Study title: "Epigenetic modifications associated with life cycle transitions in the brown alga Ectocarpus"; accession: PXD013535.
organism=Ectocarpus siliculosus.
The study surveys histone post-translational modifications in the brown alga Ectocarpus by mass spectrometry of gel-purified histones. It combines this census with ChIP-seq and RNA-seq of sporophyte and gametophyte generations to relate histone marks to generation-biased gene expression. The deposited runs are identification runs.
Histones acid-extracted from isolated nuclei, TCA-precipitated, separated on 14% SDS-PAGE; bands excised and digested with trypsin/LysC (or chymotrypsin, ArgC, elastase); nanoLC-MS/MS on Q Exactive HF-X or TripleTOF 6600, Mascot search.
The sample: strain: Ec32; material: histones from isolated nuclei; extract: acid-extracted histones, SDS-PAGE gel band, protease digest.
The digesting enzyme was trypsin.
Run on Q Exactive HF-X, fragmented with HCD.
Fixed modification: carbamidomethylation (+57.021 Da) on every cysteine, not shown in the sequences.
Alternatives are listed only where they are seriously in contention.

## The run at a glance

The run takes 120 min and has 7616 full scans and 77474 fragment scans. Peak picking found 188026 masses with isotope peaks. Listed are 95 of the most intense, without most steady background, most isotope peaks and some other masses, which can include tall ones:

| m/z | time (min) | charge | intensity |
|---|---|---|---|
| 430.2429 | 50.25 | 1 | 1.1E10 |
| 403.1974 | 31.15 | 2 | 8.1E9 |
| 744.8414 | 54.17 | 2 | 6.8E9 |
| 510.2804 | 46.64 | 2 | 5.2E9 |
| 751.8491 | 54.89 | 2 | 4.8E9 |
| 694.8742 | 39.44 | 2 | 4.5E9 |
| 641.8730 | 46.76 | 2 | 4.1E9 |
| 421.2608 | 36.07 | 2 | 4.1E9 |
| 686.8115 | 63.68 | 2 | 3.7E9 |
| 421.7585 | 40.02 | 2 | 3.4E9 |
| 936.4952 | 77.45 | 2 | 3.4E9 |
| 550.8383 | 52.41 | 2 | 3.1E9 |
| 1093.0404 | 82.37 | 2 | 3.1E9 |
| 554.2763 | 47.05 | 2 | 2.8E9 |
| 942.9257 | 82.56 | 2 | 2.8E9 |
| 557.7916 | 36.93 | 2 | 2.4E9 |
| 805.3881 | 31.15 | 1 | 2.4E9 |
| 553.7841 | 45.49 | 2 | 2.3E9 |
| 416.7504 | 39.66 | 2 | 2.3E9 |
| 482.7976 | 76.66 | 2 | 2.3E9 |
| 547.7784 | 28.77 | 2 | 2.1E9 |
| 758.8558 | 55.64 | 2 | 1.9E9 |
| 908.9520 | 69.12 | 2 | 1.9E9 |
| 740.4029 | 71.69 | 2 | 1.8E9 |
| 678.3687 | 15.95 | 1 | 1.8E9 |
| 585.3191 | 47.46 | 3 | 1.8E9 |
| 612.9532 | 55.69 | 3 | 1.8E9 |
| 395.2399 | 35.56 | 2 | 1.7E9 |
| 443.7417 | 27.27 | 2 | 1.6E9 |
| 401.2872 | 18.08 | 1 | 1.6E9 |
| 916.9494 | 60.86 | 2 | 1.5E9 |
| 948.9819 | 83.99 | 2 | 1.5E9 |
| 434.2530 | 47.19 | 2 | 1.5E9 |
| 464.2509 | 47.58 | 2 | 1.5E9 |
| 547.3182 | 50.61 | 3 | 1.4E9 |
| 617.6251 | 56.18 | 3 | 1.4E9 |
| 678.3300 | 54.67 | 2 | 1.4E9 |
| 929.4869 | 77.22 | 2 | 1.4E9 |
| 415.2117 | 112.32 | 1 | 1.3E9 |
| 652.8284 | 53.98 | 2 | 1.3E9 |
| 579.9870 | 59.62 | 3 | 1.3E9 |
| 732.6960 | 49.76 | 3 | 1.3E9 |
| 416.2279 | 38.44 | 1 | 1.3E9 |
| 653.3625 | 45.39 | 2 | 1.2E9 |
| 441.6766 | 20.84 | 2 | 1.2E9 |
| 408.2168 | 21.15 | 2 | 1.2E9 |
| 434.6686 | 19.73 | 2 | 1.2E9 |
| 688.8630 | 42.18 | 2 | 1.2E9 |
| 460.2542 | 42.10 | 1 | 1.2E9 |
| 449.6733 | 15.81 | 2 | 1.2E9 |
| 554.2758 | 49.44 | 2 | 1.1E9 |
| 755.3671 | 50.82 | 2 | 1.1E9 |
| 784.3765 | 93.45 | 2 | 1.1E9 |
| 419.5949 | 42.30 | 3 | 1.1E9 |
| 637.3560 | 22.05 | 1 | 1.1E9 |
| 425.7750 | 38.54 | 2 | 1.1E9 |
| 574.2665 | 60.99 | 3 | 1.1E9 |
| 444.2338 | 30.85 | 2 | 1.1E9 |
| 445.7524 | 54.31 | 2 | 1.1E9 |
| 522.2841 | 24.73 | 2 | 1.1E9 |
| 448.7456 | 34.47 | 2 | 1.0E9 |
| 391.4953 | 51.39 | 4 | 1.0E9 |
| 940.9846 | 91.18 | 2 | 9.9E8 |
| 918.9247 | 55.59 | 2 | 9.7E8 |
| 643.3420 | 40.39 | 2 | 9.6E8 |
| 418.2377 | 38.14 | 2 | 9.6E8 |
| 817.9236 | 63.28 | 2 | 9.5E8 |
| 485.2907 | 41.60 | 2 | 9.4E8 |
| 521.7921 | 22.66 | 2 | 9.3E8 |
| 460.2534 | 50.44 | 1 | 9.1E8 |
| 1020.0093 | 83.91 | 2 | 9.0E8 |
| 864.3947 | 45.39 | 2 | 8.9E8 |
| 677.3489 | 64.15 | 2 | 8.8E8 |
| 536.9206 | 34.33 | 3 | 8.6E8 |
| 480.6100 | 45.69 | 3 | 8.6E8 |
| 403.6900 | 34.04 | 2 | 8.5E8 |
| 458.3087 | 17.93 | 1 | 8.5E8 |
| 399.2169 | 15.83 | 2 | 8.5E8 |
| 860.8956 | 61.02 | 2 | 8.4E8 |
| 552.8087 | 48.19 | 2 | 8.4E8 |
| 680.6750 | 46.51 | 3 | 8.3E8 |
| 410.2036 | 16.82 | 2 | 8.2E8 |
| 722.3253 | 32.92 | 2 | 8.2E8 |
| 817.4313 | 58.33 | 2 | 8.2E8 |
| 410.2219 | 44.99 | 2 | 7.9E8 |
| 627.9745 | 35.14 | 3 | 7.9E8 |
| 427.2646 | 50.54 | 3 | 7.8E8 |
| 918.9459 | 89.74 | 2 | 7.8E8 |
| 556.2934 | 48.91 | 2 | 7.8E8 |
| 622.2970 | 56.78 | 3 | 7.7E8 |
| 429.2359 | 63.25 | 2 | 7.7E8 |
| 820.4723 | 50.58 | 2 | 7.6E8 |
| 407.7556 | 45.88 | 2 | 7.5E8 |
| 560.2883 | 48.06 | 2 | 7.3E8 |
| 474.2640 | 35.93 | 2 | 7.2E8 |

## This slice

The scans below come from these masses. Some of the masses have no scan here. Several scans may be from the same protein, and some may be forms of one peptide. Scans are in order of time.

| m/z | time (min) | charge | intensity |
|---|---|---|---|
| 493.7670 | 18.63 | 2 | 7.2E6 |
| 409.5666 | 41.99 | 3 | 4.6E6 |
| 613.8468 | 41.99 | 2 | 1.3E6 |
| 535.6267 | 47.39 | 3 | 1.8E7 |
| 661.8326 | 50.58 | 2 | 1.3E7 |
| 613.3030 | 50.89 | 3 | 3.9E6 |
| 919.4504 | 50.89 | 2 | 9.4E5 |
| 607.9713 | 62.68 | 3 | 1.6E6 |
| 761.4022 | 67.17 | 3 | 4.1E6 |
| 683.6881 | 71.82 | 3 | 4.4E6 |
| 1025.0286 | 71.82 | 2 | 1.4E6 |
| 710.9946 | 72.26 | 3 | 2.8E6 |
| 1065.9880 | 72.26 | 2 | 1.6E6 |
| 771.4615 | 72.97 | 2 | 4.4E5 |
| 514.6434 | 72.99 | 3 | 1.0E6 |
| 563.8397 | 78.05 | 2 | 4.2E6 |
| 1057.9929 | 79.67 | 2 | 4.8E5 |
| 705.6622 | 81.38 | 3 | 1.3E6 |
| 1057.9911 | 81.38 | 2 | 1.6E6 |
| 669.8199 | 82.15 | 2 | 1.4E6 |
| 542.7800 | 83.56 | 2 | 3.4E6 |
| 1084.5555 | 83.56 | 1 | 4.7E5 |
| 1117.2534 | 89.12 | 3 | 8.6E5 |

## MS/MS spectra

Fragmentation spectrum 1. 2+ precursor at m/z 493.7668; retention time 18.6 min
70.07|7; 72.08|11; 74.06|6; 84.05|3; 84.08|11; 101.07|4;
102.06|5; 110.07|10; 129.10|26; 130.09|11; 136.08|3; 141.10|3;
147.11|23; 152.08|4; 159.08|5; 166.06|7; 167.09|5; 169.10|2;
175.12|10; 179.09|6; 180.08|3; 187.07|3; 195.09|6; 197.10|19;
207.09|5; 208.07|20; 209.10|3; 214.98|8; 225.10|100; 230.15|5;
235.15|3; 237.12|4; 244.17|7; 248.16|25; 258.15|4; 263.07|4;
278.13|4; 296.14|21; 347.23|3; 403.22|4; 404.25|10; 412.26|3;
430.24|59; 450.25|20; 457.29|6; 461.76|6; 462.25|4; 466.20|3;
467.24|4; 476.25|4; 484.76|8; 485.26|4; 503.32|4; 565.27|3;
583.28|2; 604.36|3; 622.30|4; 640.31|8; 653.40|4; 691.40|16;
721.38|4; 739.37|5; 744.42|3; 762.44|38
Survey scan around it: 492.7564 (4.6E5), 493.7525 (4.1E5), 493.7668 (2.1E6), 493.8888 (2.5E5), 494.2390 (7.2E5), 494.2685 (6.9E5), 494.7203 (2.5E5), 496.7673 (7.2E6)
Annotation: 72.08 immonium V; 74.06 immonium T; 84.08 immonium K-NH3; 110.07 immonium H; 129.10 y1-H2O; 130.09 y1-NH3; 147.11 y1; 159.08 int(AS); 197.10 a2; 207.09 b2-H2O; 209.10 int(HA); 225.10 b2; 230.15 y2-H2O; 248.16 y2; 258.15 int(TVG); 278.13 b3-H2O; 296.14 b3; 347.23 y3; 404.25 y4; 450.25 y9++; 466.20 b5-H2O; 484.76 prec-H2O++; 485.26 prec-NH3++; 503.32 y5; 565.27 b6-H2O; 583.28 b6; 604.36 y6; 622.30 b7-H2O; 640.31 b7; 691.40 y7; 739.37 b8; 744.42 y8-H2O; 762.44 y8
Putative IDs: {"SHASTVGVTK": "very strong, 99%"}

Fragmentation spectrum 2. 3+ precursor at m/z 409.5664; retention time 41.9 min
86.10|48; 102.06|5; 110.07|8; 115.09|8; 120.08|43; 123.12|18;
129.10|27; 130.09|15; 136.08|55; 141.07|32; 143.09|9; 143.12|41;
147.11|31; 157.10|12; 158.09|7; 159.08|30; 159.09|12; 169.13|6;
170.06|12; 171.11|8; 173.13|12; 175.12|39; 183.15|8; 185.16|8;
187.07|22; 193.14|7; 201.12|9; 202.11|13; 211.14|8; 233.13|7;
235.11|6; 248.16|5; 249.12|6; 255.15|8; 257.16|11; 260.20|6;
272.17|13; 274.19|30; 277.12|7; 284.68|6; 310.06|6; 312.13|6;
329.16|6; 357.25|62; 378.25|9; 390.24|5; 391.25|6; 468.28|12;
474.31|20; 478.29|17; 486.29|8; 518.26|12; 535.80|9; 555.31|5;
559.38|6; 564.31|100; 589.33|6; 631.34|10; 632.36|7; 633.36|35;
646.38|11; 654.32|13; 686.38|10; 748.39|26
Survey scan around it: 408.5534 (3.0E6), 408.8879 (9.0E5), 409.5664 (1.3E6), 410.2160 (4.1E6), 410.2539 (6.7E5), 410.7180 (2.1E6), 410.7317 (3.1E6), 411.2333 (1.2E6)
Annotation: 86.10 immonium L/I; 129.10 a2; 157.10 b2; 158.09 y1-NH3; 175.12 y1; 257.16 y2-NH3; 274.19 y2; 329.16 int(GDR); 474.31 y4; 478.29 y8++; 535.80 y9++; 555.31 y10-H2O++; 564.31 y10++; 589.33 y5; 686.38 y6
Putative IDs: {"VGDRLPDSIVR": "very strong, 99%"}

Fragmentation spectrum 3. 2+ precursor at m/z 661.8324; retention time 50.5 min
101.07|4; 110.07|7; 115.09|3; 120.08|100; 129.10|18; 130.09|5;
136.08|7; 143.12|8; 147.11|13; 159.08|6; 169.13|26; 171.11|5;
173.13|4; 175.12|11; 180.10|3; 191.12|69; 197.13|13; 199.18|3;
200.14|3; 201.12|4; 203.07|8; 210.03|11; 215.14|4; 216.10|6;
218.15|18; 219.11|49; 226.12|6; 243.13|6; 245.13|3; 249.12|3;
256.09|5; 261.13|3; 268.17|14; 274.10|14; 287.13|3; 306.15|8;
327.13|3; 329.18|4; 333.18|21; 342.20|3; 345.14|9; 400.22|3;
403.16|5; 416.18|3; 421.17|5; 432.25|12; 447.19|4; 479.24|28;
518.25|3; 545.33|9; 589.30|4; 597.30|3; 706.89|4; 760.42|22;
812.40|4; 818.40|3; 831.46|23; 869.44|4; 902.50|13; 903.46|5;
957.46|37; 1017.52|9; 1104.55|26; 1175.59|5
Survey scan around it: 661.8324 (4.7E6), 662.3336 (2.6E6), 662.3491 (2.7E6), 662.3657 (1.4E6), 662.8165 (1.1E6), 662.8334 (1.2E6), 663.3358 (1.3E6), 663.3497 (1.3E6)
Annotation: 101.07 immonium Q; 120.08 immonium F; 129.10 y1-H2O; 130.09 y1-NH3; 147.11 y1; 159.08 int(AS); 191.12 a2; 200.14 y2-H2O; 201.12 y2-NH3; 203.07 int(SD); 216.10 int(SQ); 218.15 y2; 219.11 b2; 256.09 int(ASD-H2O); 274.10 int(ASD); 287.13 int(ASQ); 306.15 b3; 329.18 int(SQL); 333.18 y3; 345.14 int(ASDA); 400.22 int(ASQL); 403.16 b4-H2O; 421.17 b4; 432.25 y4; 545.33 y5; 760.42 y7; 831.46 y8; 902.50 y9; 1017.52 y10; 1104.55 y11; 1175.59 y12
Putative IDs: {"FASDAASQLVDAK": "very strong, 99%"}

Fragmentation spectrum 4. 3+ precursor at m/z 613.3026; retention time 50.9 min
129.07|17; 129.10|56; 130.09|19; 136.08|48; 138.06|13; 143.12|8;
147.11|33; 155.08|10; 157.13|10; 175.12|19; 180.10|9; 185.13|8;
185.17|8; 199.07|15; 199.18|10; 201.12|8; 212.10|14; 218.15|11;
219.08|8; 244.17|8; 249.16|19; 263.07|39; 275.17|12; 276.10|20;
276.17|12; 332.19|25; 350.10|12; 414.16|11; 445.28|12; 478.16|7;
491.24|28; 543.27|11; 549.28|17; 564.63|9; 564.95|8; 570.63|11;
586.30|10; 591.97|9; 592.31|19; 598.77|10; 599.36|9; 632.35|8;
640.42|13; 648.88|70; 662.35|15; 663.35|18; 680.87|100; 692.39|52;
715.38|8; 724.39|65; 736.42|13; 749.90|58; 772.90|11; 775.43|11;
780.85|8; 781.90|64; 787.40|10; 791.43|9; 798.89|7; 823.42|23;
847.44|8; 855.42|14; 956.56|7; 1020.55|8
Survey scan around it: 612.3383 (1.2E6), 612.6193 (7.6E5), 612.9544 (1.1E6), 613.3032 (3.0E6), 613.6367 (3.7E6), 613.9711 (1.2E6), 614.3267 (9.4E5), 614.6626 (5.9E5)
Annotation: 129.07 b2; 129.10 y1-H2O; 130.09 y1-NH3; 147.11 y1; 201.12 y2-NH3; 212.10 b3-CH4SO; 218.15 y2; 275.17 y3; 276.10 b3; 332.19 y4; 350.10 int(M[+15.9949]DS); 414.16 b5-CH4SO; 445.28 y5; 478.16 b5; 591.97 prec-CH4SO+++; 592.31 y6; 632.35 y12++; 648.88 y13-CH4SO++; 663.35 y7; 680.87 y13++; 692.39 y14-CH4SO++; 715.38 y14-H2O++; 724.39 y14++; 749.90 y15-CH4SO++; 772.90 y15-H2O++; 781.90 y15++; 823.42 y16-CH4SO++; 855.42 y16++; 956.56 y10-CH4SO; 1020.55 y10
Putative IDs: {"GAM[+15.9949]DSPSRPFLAM[+15.9949]IGGAK": "very strong, 99%"}

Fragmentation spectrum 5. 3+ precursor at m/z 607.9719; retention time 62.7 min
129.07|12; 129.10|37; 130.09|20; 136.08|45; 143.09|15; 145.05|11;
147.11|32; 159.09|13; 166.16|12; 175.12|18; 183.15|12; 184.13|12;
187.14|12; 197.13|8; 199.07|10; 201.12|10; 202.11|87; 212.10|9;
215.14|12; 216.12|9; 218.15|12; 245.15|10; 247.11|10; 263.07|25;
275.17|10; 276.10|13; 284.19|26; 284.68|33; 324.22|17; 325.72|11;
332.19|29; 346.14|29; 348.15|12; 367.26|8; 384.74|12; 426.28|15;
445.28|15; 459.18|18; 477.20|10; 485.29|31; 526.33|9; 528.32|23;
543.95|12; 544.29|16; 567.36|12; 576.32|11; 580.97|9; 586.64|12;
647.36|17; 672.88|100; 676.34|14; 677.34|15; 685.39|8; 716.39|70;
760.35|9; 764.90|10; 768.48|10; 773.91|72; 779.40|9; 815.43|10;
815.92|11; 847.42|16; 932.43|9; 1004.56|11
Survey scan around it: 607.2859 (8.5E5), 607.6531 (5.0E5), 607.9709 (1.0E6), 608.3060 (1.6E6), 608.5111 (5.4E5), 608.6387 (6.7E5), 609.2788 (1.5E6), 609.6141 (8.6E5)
Compared with scan 4, the neutral mass is about 15.99 Da lighter. Shared peaks include that scan's b2, b3, y1, y2, y3, y4 and y5. Shifted by that mass, divided by the ion's charge: scan 4's y6 to 576.32, y7 to 647.36, y10 to 1004.56, y13++ to 672.88, y14++ to 716.39.
Annotation: 129.07 b2; 129.10 y1-H2O; 130.09 y1-NH3; 147.11 y1; 201.12 y2-NH3; 212.10 b3-CH4SO; 218.15 y2; 275.17 y3; 276.10 b3; 332.19 y4; 445.28 y5; 576.32 y6; 586.64 prec-CH4SO+++; 647.36 y7; 672.88 y13++; 716.39 y14++; 764.90 y15-H2O++; 773.91 y15++; 815.43 y16-CH4SO++; 815.92 y16-CH4SO++ 13C; 847.42 y16++; 1004.56 y10
Putative IDs: {"GAM[+15.9949]DSPSRPFLAMIGGAK": "very strong, 99%"}

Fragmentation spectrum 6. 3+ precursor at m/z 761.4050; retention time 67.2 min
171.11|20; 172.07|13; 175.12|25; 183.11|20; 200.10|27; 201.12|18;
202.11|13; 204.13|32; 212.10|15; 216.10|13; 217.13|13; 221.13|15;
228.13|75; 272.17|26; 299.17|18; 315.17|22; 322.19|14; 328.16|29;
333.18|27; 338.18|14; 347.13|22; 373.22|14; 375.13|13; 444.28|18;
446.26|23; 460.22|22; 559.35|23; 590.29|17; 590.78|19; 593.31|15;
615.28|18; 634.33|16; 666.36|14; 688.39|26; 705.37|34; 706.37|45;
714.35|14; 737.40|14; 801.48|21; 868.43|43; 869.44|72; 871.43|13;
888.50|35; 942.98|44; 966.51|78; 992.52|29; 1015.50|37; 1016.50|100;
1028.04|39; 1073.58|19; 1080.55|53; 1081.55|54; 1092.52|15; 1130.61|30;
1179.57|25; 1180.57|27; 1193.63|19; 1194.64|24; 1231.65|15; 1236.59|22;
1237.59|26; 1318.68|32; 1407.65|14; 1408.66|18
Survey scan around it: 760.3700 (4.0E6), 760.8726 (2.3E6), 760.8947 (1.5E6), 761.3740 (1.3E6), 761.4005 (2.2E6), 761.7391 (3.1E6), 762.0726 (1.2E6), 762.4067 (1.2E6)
Annotation: 172.07 int(GGG); 204.13 y2; 216.10 int(TGG); 228.13 b3; 299.17 b4; 315.17 y3-H2O; 333.18 y3; 338.18 int(ISH); 446.26 y4; 559.35 y5; 688.39 y6; 801.48 y7; 888.50 y8; 966.51 b21-H2O++; 992.52 y20++; 1028.04 y21++; 1073.58 y11; 1130.61 y12; 1231.65 y13; 1318.68 y14
Putative IDs: {"AGVASQISHISTGGGASLELLEGK": "very strong, 99%"}

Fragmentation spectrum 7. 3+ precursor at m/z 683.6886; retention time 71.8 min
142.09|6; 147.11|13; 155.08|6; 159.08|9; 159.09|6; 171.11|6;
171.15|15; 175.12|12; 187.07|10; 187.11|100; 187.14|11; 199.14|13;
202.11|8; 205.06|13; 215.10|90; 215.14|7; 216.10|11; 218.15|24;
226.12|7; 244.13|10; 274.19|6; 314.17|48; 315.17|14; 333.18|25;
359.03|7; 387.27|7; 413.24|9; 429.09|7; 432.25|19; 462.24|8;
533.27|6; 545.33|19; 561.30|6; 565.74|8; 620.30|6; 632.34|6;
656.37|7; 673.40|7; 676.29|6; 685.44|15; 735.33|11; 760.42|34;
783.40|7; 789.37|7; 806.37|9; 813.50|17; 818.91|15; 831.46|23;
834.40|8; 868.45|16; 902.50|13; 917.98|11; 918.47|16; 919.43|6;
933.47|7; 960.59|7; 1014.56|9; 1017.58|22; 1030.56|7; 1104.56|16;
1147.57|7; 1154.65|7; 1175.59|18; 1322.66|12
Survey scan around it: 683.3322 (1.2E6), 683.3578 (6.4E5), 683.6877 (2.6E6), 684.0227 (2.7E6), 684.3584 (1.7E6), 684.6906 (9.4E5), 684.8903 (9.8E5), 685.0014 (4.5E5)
Against scan 3, the neutral mass is about 726.39 Da heavier. Recurring here: scan 3's y3, y4, y5, y7, y8, y9, y11 and y12. Moved by the same mass: that scan's b4 to 1147.57 (b11 here).
Annotation: 147.11 y1; 159.08 int(AS); 171.11 int(VA); 171.15 int(VV-CO); 187.07 int(AD); 187.11 a2; 199.14 int(VV); 215.10 b2; 218.15 y2; 244.13 int(DK); 314.17 b3; 315.17 y3-H2O; 333.18 y3; 413.24 b4; 432.25 y4; 462.24 int(ADKF); 545.33 y5; 760.42 y7; 783.40 y15++; 818.91 y16++; 831.46 y8; 868.45 y17++; 902.50 y9; 917.98 y18++; 1104.56 y11; 1147.57 b11; 1175.59 y12; 1322.66 y13
Putative IDs: {"DVVVADKFASDAASQLVDAK": "very strong, 99%"}

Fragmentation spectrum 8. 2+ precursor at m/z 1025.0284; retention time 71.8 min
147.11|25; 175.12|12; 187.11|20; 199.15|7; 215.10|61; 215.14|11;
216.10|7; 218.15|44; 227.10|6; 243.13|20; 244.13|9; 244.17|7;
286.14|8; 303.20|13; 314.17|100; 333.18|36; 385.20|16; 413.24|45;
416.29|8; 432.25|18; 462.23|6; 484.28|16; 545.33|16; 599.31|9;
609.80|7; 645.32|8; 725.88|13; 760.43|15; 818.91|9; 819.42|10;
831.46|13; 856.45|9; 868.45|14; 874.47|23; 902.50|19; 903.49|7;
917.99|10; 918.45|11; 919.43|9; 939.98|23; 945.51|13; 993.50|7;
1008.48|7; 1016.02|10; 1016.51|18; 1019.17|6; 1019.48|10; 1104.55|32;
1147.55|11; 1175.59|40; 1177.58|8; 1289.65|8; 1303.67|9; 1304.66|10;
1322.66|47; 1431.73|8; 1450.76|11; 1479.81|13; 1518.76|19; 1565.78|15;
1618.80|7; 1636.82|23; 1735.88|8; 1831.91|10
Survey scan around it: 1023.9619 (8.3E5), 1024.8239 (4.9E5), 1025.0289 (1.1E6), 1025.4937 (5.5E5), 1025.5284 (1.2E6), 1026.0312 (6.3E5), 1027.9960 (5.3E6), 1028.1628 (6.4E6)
Same neutral mass as scan 7, in a different charge state and at about the same time. Recurring here: scan 7's y8, y9, y11, y12, y13, y16++, y17++ and y18++.
Annotation: 147.11 y1; 187.11 a2; 199.15 int(VV); 215.10 b2; 218.15 y2; 244.13 int(DK); 286.14 int(VAD); 314.17 b3; 333.18 y3; 413.24 b4; 432.25 y4; 462.23 int(ADKF); 484.28 b5; 545.33 y5; 599.31 b6; 609.80 b12++; 645.32 b13++; 725.88 y14++; 760.43 y7; 818.91 y16++; 819.42 y16++ 13C; 831.46 y8; 856.45 b8-H2O; 868.45 y17++; 874.47 b8; 902.50 y9; 917.99 y18++; 945.51 b9; 1016.02 prec-H2O++; 1016.51 prec-NH3++; 1104.55 y11; 1175.59 y12; 1289.65 b13; 1322.66 y13; 1450.76 y14; 1565.78 y15; 1618.80 y16-H2O; 1636.82 y16; 1735.88 y17; 1831.91 b18
Putative IDs: {"DVVVADKFASDAASQLVDAK": "very strong, 99%"}

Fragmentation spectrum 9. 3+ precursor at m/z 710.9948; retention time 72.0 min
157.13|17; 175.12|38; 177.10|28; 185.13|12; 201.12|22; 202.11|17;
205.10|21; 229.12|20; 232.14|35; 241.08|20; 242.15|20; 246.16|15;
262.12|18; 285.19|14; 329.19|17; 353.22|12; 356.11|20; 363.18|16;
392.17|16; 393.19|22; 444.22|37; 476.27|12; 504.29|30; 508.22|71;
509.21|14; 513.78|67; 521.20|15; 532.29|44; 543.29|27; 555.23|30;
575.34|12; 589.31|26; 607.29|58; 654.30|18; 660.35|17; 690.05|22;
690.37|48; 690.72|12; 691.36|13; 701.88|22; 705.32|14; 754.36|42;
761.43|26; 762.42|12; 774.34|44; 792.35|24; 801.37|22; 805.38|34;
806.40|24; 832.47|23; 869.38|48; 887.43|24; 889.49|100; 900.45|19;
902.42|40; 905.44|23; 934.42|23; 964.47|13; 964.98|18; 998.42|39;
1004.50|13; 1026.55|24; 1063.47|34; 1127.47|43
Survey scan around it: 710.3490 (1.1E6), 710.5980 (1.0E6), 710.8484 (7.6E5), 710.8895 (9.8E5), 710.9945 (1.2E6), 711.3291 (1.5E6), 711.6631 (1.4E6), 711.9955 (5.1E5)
Annotation: 157.13 a2; 175.12 y1; 185.13 b2; 242.15 b3; 246.16 y2; 329.19 y3-CH4SO; 393.19 y3; 444.22 y4-CH4SO; 508.22 y4; 509.21 int(FVDM[+15.9949]); 543.29 y5-CH4SO; 555.23 y9-H2O++; 607.29 y5; 705.32 b8; 754.36 y6; 774.34 b9-H2O; 792.35 b9; 805.38 y7-CH4SO; 869.38 y7; 887.43 b10-H2O; 905.44 b10; 934.42 y8-CH4SO; 998.42 y8; 1004.50 b11; 1063.47 y9-CH4SO; 1127.47 y9
Putative IDs: {"ALGM[+15.9949]STGASLVEEDFVDM[+15.9949]AR": "very strong, 99%"}

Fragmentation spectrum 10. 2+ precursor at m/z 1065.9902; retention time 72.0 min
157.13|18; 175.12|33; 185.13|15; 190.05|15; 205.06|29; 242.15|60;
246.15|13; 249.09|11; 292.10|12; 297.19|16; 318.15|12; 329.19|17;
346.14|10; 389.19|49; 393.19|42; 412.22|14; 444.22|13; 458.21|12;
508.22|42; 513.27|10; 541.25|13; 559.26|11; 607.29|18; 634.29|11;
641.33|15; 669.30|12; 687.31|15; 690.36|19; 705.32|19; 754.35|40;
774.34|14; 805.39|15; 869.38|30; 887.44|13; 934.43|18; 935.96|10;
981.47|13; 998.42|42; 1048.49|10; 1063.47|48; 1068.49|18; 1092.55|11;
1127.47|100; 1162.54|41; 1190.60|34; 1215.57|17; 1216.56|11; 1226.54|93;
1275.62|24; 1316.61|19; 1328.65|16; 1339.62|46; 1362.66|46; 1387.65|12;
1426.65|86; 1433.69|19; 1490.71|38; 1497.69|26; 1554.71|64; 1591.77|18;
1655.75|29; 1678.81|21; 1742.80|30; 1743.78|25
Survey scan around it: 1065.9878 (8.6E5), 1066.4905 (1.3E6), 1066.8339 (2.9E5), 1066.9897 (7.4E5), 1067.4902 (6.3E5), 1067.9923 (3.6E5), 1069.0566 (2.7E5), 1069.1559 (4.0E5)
Same neutral mass as scan 9, at another charge and at about the same time. The peaks in common include scan 9's y2, y3, y4, y5, y6, y7, y8 and y9.
Annotation: 157.13 a2; 175.12 y1; 185.13 b2; 205.06 int(GM[+15.9949]); 242.15 b3; 246.15 y2; 292.10 int(GM[+15.9949]S); 318.15 int(LGM[+15.9949]); 329.19 y3-CH4SO; 389.19 b4; 393.19 y3; 412.22 b5-CH4SO; 444.22 y4-CH4SO; 458.21 b5-H2O; 508.22 y4; 513.27 b6-CH4SO; 559.26 b6-H2O; 607.29 y5; 634.29 b7; 641.33 b8-CH4SO; 687.31 b8-H2O; 690.36 y6-CH4SO; 705.32 b8; 754.35 y6; 774.34 b9-H2O; 805.39 y7-CH4SO; 869.38 y7; 887.44 b10-H2O; 934.43 y8-CH4SO; 998.42 y8; 1063.47 y9-CH4SO; 1127.47 y9; 1162.54 y10-CH4SO; 1226.54 y10; 1275.62 y11-CH4SO; 1339.62 y11; 1362.66 y12-CH4SO; 1426.65 y12; 1433.69 y13-CH4SO; 1490.71 y14-CH4SO; 1497.69 y13; 1554.71 y14; 1655.75 y15; 1742.80 y16
Putative IDs: {"ALGM[+15.9949]STGASLVEEDFVDM[+15.9949]AR": "very strong, 99%"}

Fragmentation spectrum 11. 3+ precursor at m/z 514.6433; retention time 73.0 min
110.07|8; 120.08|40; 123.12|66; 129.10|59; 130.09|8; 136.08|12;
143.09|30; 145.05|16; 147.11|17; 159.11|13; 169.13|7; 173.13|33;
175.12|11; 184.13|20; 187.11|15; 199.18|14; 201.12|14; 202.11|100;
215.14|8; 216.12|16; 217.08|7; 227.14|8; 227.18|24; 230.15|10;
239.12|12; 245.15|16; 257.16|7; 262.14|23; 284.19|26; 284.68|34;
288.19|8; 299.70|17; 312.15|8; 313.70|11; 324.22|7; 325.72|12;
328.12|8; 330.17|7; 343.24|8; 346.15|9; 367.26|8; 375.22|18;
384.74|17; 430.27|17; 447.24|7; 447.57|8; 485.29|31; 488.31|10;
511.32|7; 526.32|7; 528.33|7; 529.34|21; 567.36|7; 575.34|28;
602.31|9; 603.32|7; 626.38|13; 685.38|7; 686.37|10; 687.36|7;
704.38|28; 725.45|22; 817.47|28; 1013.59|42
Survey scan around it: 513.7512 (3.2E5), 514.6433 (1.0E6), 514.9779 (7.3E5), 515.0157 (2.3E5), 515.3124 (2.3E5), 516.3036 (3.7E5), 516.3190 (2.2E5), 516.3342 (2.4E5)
Annotation: 129.10 y1-H2O; 130.09 y1-NH3; 147.11 y1; 159.11 a2; 187.11 b2; 262.14 y2; 312.15 int(LES-H2O); 313.70 b6++; 330.17 int(LES); 343.24 int(TKI); 375.22 y3; 430.27 int(STKI); 488.31 y4; 511.32 b5-H2O; 529.34 b5; 575.34 y5; 626.38 b6; 686.37 y6-H2O; 687.36 y6-NH3; 704.38 y6; 725.45 b7; 817.47 y7; 1013.59 y9
Putative IDs: {"VSTKIPVLESLLDK": "very strong, 99%"}

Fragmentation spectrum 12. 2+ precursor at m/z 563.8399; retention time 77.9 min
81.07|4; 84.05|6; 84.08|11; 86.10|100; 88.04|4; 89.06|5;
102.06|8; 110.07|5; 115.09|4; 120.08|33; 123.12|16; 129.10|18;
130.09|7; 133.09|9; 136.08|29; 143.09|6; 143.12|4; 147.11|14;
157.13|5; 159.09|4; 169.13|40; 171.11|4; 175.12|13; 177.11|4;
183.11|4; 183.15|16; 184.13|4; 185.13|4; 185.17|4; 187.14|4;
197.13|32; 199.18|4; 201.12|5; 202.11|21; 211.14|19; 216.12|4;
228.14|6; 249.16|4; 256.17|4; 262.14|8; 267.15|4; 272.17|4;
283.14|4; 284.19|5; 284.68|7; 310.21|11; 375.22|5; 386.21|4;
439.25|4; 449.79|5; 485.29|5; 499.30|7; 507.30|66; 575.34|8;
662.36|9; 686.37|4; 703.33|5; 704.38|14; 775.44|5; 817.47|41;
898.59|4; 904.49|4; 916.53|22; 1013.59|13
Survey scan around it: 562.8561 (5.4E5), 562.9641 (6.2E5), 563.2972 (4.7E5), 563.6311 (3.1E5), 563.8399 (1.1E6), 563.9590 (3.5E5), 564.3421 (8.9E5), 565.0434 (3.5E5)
Against scan 11, the neutral mass is about 415.24 Da lighter. The peaks in common include that scan's y1, y2, y3, y5, y6, y7 and y9. Shifted by that mass: scan 11's b6 to 211.14 (b2 here), b7 to 310.21 (b3 here).
Annotation: 84.05 immonium E-H2O; 84.08 immonium K-NH3; 86.10 immonium L/I; 88.04 immonium D; 102.06 immonium E; 129.10 y1-H2O; 130.09 y1-NH3; 147.11 y1; 169.13 int(PV-CO); 183.11 int(SL-H2O); 183.15 a2; 197.13 int(PV); 201.12 int(SL); 211.14 b2; 262.14 y2; 310.21 b3; 375.22 y3; 439.25 int(PVLE); 507.30 y9++; 575.34 y5; 686.37 y6-H2O; 704.38 y6; 817.47 y7; 916.53 y8; 1013.59 y9
Putative IDs: {"IPVLESLLDK": "very strong, 99%"}

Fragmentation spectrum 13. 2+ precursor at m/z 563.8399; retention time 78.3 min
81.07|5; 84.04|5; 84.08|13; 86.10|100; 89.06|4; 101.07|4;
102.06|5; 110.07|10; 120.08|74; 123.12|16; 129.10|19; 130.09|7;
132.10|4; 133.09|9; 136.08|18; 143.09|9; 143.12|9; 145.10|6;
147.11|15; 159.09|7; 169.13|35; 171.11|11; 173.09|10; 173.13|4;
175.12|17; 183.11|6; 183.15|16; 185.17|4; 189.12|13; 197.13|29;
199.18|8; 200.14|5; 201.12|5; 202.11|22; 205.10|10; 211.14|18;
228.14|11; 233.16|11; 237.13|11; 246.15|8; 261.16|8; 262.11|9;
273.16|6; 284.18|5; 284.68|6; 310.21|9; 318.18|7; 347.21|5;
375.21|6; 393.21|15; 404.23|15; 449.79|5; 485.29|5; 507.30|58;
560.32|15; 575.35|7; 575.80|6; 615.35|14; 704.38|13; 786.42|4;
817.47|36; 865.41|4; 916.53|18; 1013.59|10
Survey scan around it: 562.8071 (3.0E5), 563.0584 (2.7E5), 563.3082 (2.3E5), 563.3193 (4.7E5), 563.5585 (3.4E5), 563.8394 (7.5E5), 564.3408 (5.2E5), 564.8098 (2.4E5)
The same precursor as scan 12 and at about the same time. Shared peaks include scan 12's b2, b3, y1, y6, y7, y8, y9 and y9++.
Annotation: 84.04 immonium E-H2O; 84.08 immonium K-NH3; 86.10 immonium L/I; 102.06 immonium E; 129.10 y1-H2O; 130.09 y1-NH3; 147.11 y1; 183.15 a2; 211.14 b2; 310.21 b3; 507.30 y9++; 704.38 y6; 817.47 y7; 916.53 y8; 1013.59 y9
Putative IDs: {"IPVLESLLDK": "very strong, 99%"}

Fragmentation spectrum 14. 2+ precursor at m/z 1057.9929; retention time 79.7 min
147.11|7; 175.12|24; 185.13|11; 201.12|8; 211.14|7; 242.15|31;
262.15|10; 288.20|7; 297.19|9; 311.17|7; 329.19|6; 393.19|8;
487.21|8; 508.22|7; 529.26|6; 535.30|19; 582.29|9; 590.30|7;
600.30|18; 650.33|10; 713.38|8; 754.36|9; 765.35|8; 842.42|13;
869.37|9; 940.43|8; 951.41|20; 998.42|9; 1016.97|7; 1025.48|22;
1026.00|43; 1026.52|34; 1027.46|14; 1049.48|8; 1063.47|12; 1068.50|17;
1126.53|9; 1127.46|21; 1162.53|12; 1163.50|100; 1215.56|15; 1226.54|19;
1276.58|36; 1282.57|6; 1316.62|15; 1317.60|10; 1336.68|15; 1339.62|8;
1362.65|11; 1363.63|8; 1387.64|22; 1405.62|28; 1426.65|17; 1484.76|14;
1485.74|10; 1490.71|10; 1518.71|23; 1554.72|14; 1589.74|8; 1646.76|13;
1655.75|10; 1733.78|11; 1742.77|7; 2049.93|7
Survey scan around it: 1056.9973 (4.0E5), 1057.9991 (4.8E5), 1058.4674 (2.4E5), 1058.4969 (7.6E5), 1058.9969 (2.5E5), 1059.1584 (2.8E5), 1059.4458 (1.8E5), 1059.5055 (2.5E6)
Relative to scan 9, the neutral mass is about 15.99 Da lighter. The peaks in common include scan 9's b3, y1, y3, y4, y6, y7, y8 and y9.
Annotation: 175.12 y1; 185.13 b2; 242.15 b3; 393.19 y3; 508.22 y4; 754.36 y6; 869.37 y7; 998.42 y8; 1049.48 prec-NH3++; 1063.47 y9-CH4SO; 1127.46 y9; 1162.53 y10-CH4SO; 1226.54 y10; 1339.62 y11; 1362.65 y12-CH4SO; 1426.65 y12; 1490.71 y14-CH4SO; 1554.72 y14; 1589.74 b16-H2O; 1655.75 y15; 1742.77 y16
Putative IDs: {"ALGMSTGASLVEEDFVDM[+15.9949]AR": "very strong, 99%"}

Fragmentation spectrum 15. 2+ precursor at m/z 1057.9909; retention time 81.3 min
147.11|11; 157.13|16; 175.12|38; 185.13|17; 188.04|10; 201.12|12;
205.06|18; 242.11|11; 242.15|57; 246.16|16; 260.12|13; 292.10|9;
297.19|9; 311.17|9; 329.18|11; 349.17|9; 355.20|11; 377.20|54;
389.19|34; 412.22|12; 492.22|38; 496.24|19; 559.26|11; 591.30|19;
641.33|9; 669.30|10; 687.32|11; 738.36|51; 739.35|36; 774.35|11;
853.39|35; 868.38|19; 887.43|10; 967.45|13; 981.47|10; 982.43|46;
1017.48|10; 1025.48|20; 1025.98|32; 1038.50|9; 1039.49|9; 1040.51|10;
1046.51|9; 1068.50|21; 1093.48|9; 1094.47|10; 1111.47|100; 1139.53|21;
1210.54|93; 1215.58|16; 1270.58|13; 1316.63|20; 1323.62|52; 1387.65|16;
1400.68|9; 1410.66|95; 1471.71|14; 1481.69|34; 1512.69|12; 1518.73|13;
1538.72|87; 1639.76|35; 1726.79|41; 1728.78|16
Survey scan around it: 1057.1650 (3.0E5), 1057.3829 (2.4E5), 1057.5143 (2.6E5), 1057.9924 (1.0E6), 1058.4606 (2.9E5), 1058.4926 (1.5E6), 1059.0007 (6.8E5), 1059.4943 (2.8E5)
Same precursor as scan 14, but 2 min later. A modification may sit on another residue here, which would move the fragments between the two sites. The peaks in common include scan 14's b2, b3 and y1.
Annotation: 157.13 a2; 175.12 y1; 185.13 b2; 201.12 int(SL); 205.06 int(GM[+15.9949]); 242.15 b3; 246.16 y2; 292.10 int(GM[+15.9949]S); 329.18 int(GASL); 377.20 y3; 389.19 b4; 412.22 b5-CH4SO; 492.22 y4; 559.26 b6-H2O; 591.30 y5; 641.33 b8-CH4SO; 687.32 b8-H2O; 738.36 y6; 774.35 b9-H2O; 853.39 y7; 887.43 b10-H2O; 982.43 y8; 1111.47 y9; 1210.54 y10; 1323.62 y11; 1410.66 y12; 1481.69 y13; 1538.72 y14; 1639.76 y15; 1726.79 y16
Putative IDs: {"ALGM[+15.9949]STGASLVEEDFVDMAR": "very strong, 99%"}

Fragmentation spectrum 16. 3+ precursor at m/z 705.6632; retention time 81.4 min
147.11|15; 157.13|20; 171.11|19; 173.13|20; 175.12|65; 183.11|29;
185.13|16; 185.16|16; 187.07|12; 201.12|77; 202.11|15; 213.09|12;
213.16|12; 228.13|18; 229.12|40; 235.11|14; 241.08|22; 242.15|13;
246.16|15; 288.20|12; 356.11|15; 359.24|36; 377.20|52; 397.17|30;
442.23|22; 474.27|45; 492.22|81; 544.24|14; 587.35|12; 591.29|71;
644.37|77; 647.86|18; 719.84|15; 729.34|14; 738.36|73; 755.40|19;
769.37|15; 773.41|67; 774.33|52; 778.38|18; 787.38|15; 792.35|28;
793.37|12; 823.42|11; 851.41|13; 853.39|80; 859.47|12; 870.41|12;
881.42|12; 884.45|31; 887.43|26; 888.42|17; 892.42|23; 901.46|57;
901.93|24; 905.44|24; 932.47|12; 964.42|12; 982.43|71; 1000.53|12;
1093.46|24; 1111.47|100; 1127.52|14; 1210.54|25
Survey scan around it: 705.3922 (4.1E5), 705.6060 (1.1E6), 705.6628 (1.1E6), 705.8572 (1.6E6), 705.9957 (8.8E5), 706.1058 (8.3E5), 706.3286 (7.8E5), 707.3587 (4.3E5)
The same neutral mass as scan 15, in a different charge state and at about the same time. Shared peaks include that scan's y3, y4, y5, y6, y7, y8, y9 and y10.
Annotation: 157.13 a2; 171.11 int(LG); 173.13 int(SL-CO); 175.12 y1; 183.11 int(SL-H2O); 185.13 b2; 185.16 int(LV-CO); 201.12 int(SL); 213.16 int(LV); 242.15 b3; 246.16 y2; 377.20 y3; 492.22 y4; 591.29 y5; 738.36 y6; 853.39 y7; 887.43 b10-H2O; 905.44 b10; 964.42 y8-H2O; 982.43 y8; 1093.46 y9-H2O; 1111.47 y9; 1210.54 y10
Putative IDs: {"ALGM[+15.9949]STGASLVEEDFVDMAR": "very strong, 99%"}
Probably co-isolated: EVADFLGTVHHSYVYTVQEGLDAIR (4+, m/z 705.61): 229.12 b2; 288.20 y2; 359.24 y3; 474.27 y4; 587.35 y5; 644.37 y6; 773.41 y7; 932.47 b9

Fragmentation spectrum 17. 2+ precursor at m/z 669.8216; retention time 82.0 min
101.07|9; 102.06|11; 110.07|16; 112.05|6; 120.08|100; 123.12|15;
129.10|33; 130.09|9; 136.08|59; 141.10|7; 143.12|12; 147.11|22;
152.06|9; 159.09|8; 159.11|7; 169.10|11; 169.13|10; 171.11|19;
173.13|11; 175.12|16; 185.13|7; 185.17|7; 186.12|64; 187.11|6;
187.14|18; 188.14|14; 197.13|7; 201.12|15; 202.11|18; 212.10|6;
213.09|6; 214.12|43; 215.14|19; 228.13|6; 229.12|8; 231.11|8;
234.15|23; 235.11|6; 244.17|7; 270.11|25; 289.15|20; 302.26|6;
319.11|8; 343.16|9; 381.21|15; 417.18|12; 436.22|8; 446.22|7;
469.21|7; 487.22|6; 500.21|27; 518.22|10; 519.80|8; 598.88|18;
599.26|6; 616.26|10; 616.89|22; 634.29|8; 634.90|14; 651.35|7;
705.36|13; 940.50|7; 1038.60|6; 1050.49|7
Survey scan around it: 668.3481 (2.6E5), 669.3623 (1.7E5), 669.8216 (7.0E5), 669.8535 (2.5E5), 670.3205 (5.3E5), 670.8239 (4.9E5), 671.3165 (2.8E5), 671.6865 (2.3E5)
Annotation: nothing assigned
Putative IDs: unidentified

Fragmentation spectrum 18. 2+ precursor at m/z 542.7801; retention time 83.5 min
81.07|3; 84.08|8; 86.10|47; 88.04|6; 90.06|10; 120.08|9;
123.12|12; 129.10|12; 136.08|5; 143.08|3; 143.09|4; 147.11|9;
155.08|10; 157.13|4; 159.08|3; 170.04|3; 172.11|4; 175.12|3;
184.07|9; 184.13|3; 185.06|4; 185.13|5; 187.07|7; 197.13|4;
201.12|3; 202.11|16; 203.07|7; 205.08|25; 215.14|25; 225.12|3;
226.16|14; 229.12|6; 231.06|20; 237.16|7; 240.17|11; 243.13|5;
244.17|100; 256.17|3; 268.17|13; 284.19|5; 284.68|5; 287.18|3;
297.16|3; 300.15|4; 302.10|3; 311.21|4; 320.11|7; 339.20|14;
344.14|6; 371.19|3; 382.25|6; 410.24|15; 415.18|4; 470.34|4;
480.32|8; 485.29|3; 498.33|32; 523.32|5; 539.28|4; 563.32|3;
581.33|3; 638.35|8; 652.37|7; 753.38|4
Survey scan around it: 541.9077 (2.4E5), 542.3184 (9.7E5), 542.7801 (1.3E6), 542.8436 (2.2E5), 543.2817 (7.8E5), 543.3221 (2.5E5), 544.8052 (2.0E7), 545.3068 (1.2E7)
Annotation: 86.10 immonium L/I; 88.04 immonium D; 90.06 y1; 187.07 y2-H2O; 205.08 y2; 215.14 a2; 225.12 b2-H2O; 243.13 b2; 256.17 int(IAA); 268.17 int(LPG); 300.15 int(ALD); 302.10 y3-H2O; 320.11 y3; 339.20 int(PGIA); 344.14 int(LDD); 410.24 int(PGIAA); 415.18 y4-H2O; 523.32 int(PGIAAL); 563.32 b6-H2O; 581.33 b6; 652.37 b7
Putative IDs: {"ELPGIAALDDA": "very strong, 99%"}

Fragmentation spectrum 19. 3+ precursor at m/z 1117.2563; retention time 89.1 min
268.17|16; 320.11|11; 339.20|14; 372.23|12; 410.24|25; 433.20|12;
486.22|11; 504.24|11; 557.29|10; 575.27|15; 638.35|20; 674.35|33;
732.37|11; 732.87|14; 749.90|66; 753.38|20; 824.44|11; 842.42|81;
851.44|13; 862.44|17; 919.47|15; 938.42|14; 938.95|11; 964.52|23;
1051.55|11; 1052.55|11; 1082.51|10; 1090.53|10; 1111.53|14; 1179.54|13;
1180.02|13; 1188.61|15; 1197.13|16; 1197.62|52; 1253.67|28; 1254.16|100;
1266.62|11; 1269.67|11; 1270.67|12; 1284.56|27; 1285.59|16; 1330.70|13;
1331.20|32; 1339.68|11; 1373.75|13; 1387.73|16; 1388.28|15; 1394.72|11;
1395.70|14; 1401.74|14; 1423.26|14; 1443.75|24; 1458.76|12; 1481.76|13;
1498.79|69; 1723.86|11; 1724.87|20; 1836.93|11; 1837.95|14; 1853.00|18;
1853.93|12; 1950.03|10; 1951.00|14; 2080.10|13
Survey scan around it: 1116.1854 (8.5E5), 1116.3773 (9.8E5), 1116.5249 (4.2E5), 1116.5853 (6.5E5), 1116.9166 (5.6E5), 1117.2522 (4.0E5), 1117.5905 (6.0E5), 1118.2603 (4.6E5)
Annotation: 268.17 int(LPG); 320.11 y3; 339.20 int(PGIA); 410.24 int(PGIAA); 433.20 y4; 486.22 y5-H2O; 504.24 y5; 575.27 y6; 732.37 b17-H2O++; 732.87 b17-NH3++; 842.42 y9; 851.44 b9; 862.44 b19++; 964.52 b10; 1051.55 b11; 1052.55 b11 13C; 1188.61 b25-NH3++; 1197.13 b25++; 1197.62 b25++ 13C; 1253.67 b26++; 1254.16 b26++ 13C; 1269.67 y13; 1270.67 y13 13C; 1330.70 b28++; 1331.20 b28++ 13C; 1394.72 b16; 1481.76 b17; 1723.86 b19; 1724.87 b19 13C; 1836.93 b20; 1837.95 b20 13C; 1950.03 b21
Putative IDs: {"AGVASQISHISTGGGASLELLEGKELPGIAALDDA isolated at M+2": "strong, 90%"}

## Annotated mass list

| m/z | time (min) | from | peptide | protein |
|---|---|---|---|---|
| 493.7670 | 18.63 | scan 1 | SHASTVGVTK | Phosphoglycerate kinase (D8LRT8) |
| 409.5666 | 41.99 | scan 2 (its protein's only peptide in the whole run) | VGDRLPDSIVR | Thioredoxin domain-containing protein (D7FJA5) (rests on one peptide) |
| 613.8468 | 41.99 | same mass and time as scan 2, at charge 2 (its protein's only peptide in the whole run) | VGDRLPDSIVR | Thioredoxin domain-containing protein (D7FJA5) (rests on one peptide) |
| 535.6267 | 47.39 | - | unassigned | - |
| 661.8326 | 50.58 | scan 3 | FASDAASQLVDAK | Phosphoglycerate kinase (D8LRT8) |
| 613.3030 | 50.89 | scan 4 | GAM[+15.9949]DSPSRPFLAM[+15.9949]IGGAK | Phosphoglycerate kinase (D8LRT8) |
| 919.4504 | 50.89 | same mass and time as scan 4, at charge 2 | GAM[+15.9949]DSPSRPFLAM[+15.9949]IGGAK | Phosphoglycerate kinase (D8LRT8) |
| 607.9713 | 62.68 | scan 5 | GAM[+15.9949]DSPSRPFLAMIGGAK | Phosphoglycerate kinase (D8LRT8) |
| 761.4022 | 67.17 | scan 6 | AGVASQISHISTGGGASLELLEGK | Phosphoglycerate kinase (D8LRT8) |
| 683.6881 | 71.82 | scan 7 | DVVVADKFASDAASQLVDAK | Phosphoglycerate kinase (D8LRT8) |
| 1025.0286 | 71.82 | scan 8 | DVVVADKFASDAASQLVDAK | Phosphoglycerate kinase (D8LRT8) |
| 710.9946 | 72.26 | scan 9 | ALGM[+15.9949]STGASLVEEDFVDM[+15.9949]AR | Phosphoglycerate kinase (D8LRT8) |
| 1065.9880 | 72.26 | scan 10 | ALGM[+15.9949]STGASLVEEDFVDM[+15.9949]AR | Phosphoglycerate kinase (D8LRT8) |
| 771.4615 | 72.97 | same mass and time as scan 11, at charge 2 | VSTKIPVLESLLDK | Phosphoglycerate kinase (D8LRT8) |
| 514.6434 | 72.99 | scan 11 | VSTKIPVLESLLDK | Phosphoglycerate kinase (D8LRT8) |
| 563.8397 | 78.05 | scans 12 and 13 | IPVLESLLDK | Phosphoglycerate kinase (D8LRT8) |
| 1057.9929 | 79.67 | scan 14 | ALGMSTGASLVEEDFVDM[+15.9949]AR | Phosphoglycerate kinase (D8LRT8) |
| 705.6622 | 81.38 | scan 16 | ALGM[+15.9949]STGASLVEEDFVDMAR | Phosphoglycerate kinase (D8LRT8) |
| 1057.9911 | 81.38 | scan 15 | ALGM[+15.9949]STGASLVEEDFVDMAR | Phosphoglycerate kinase (D8LRT8) |
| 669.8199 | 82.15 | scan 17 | unassigned | - |
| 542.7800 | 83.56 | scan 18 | ELPGIAALDDA | Phosphoglycerate kinase (D8LRT8) |
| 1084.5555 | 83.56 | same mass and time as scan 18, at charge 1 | ELPGIAALDDA | Phosphoglycerate kinase (D8LRT8) |
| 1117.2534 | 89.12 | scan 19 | AGVASQISHISTGGGASLELLEGKELPGIAALDDA isolated at M+2 | Phosphoglycerate kinase (D8LRT8) |

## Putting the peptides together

- Scans 1, 3, 4, 5, 6, 7, 8, 9, 10, 11, 12, 13, 14, 15, 16, 18 and 19: 10 peptides of Phosphoglycerate kinase (Esi_0007_0171, D8LRT8). These scans cover residues 182-191, 211-242, 259-278, 296-315 and 393-427 of its 427 residues.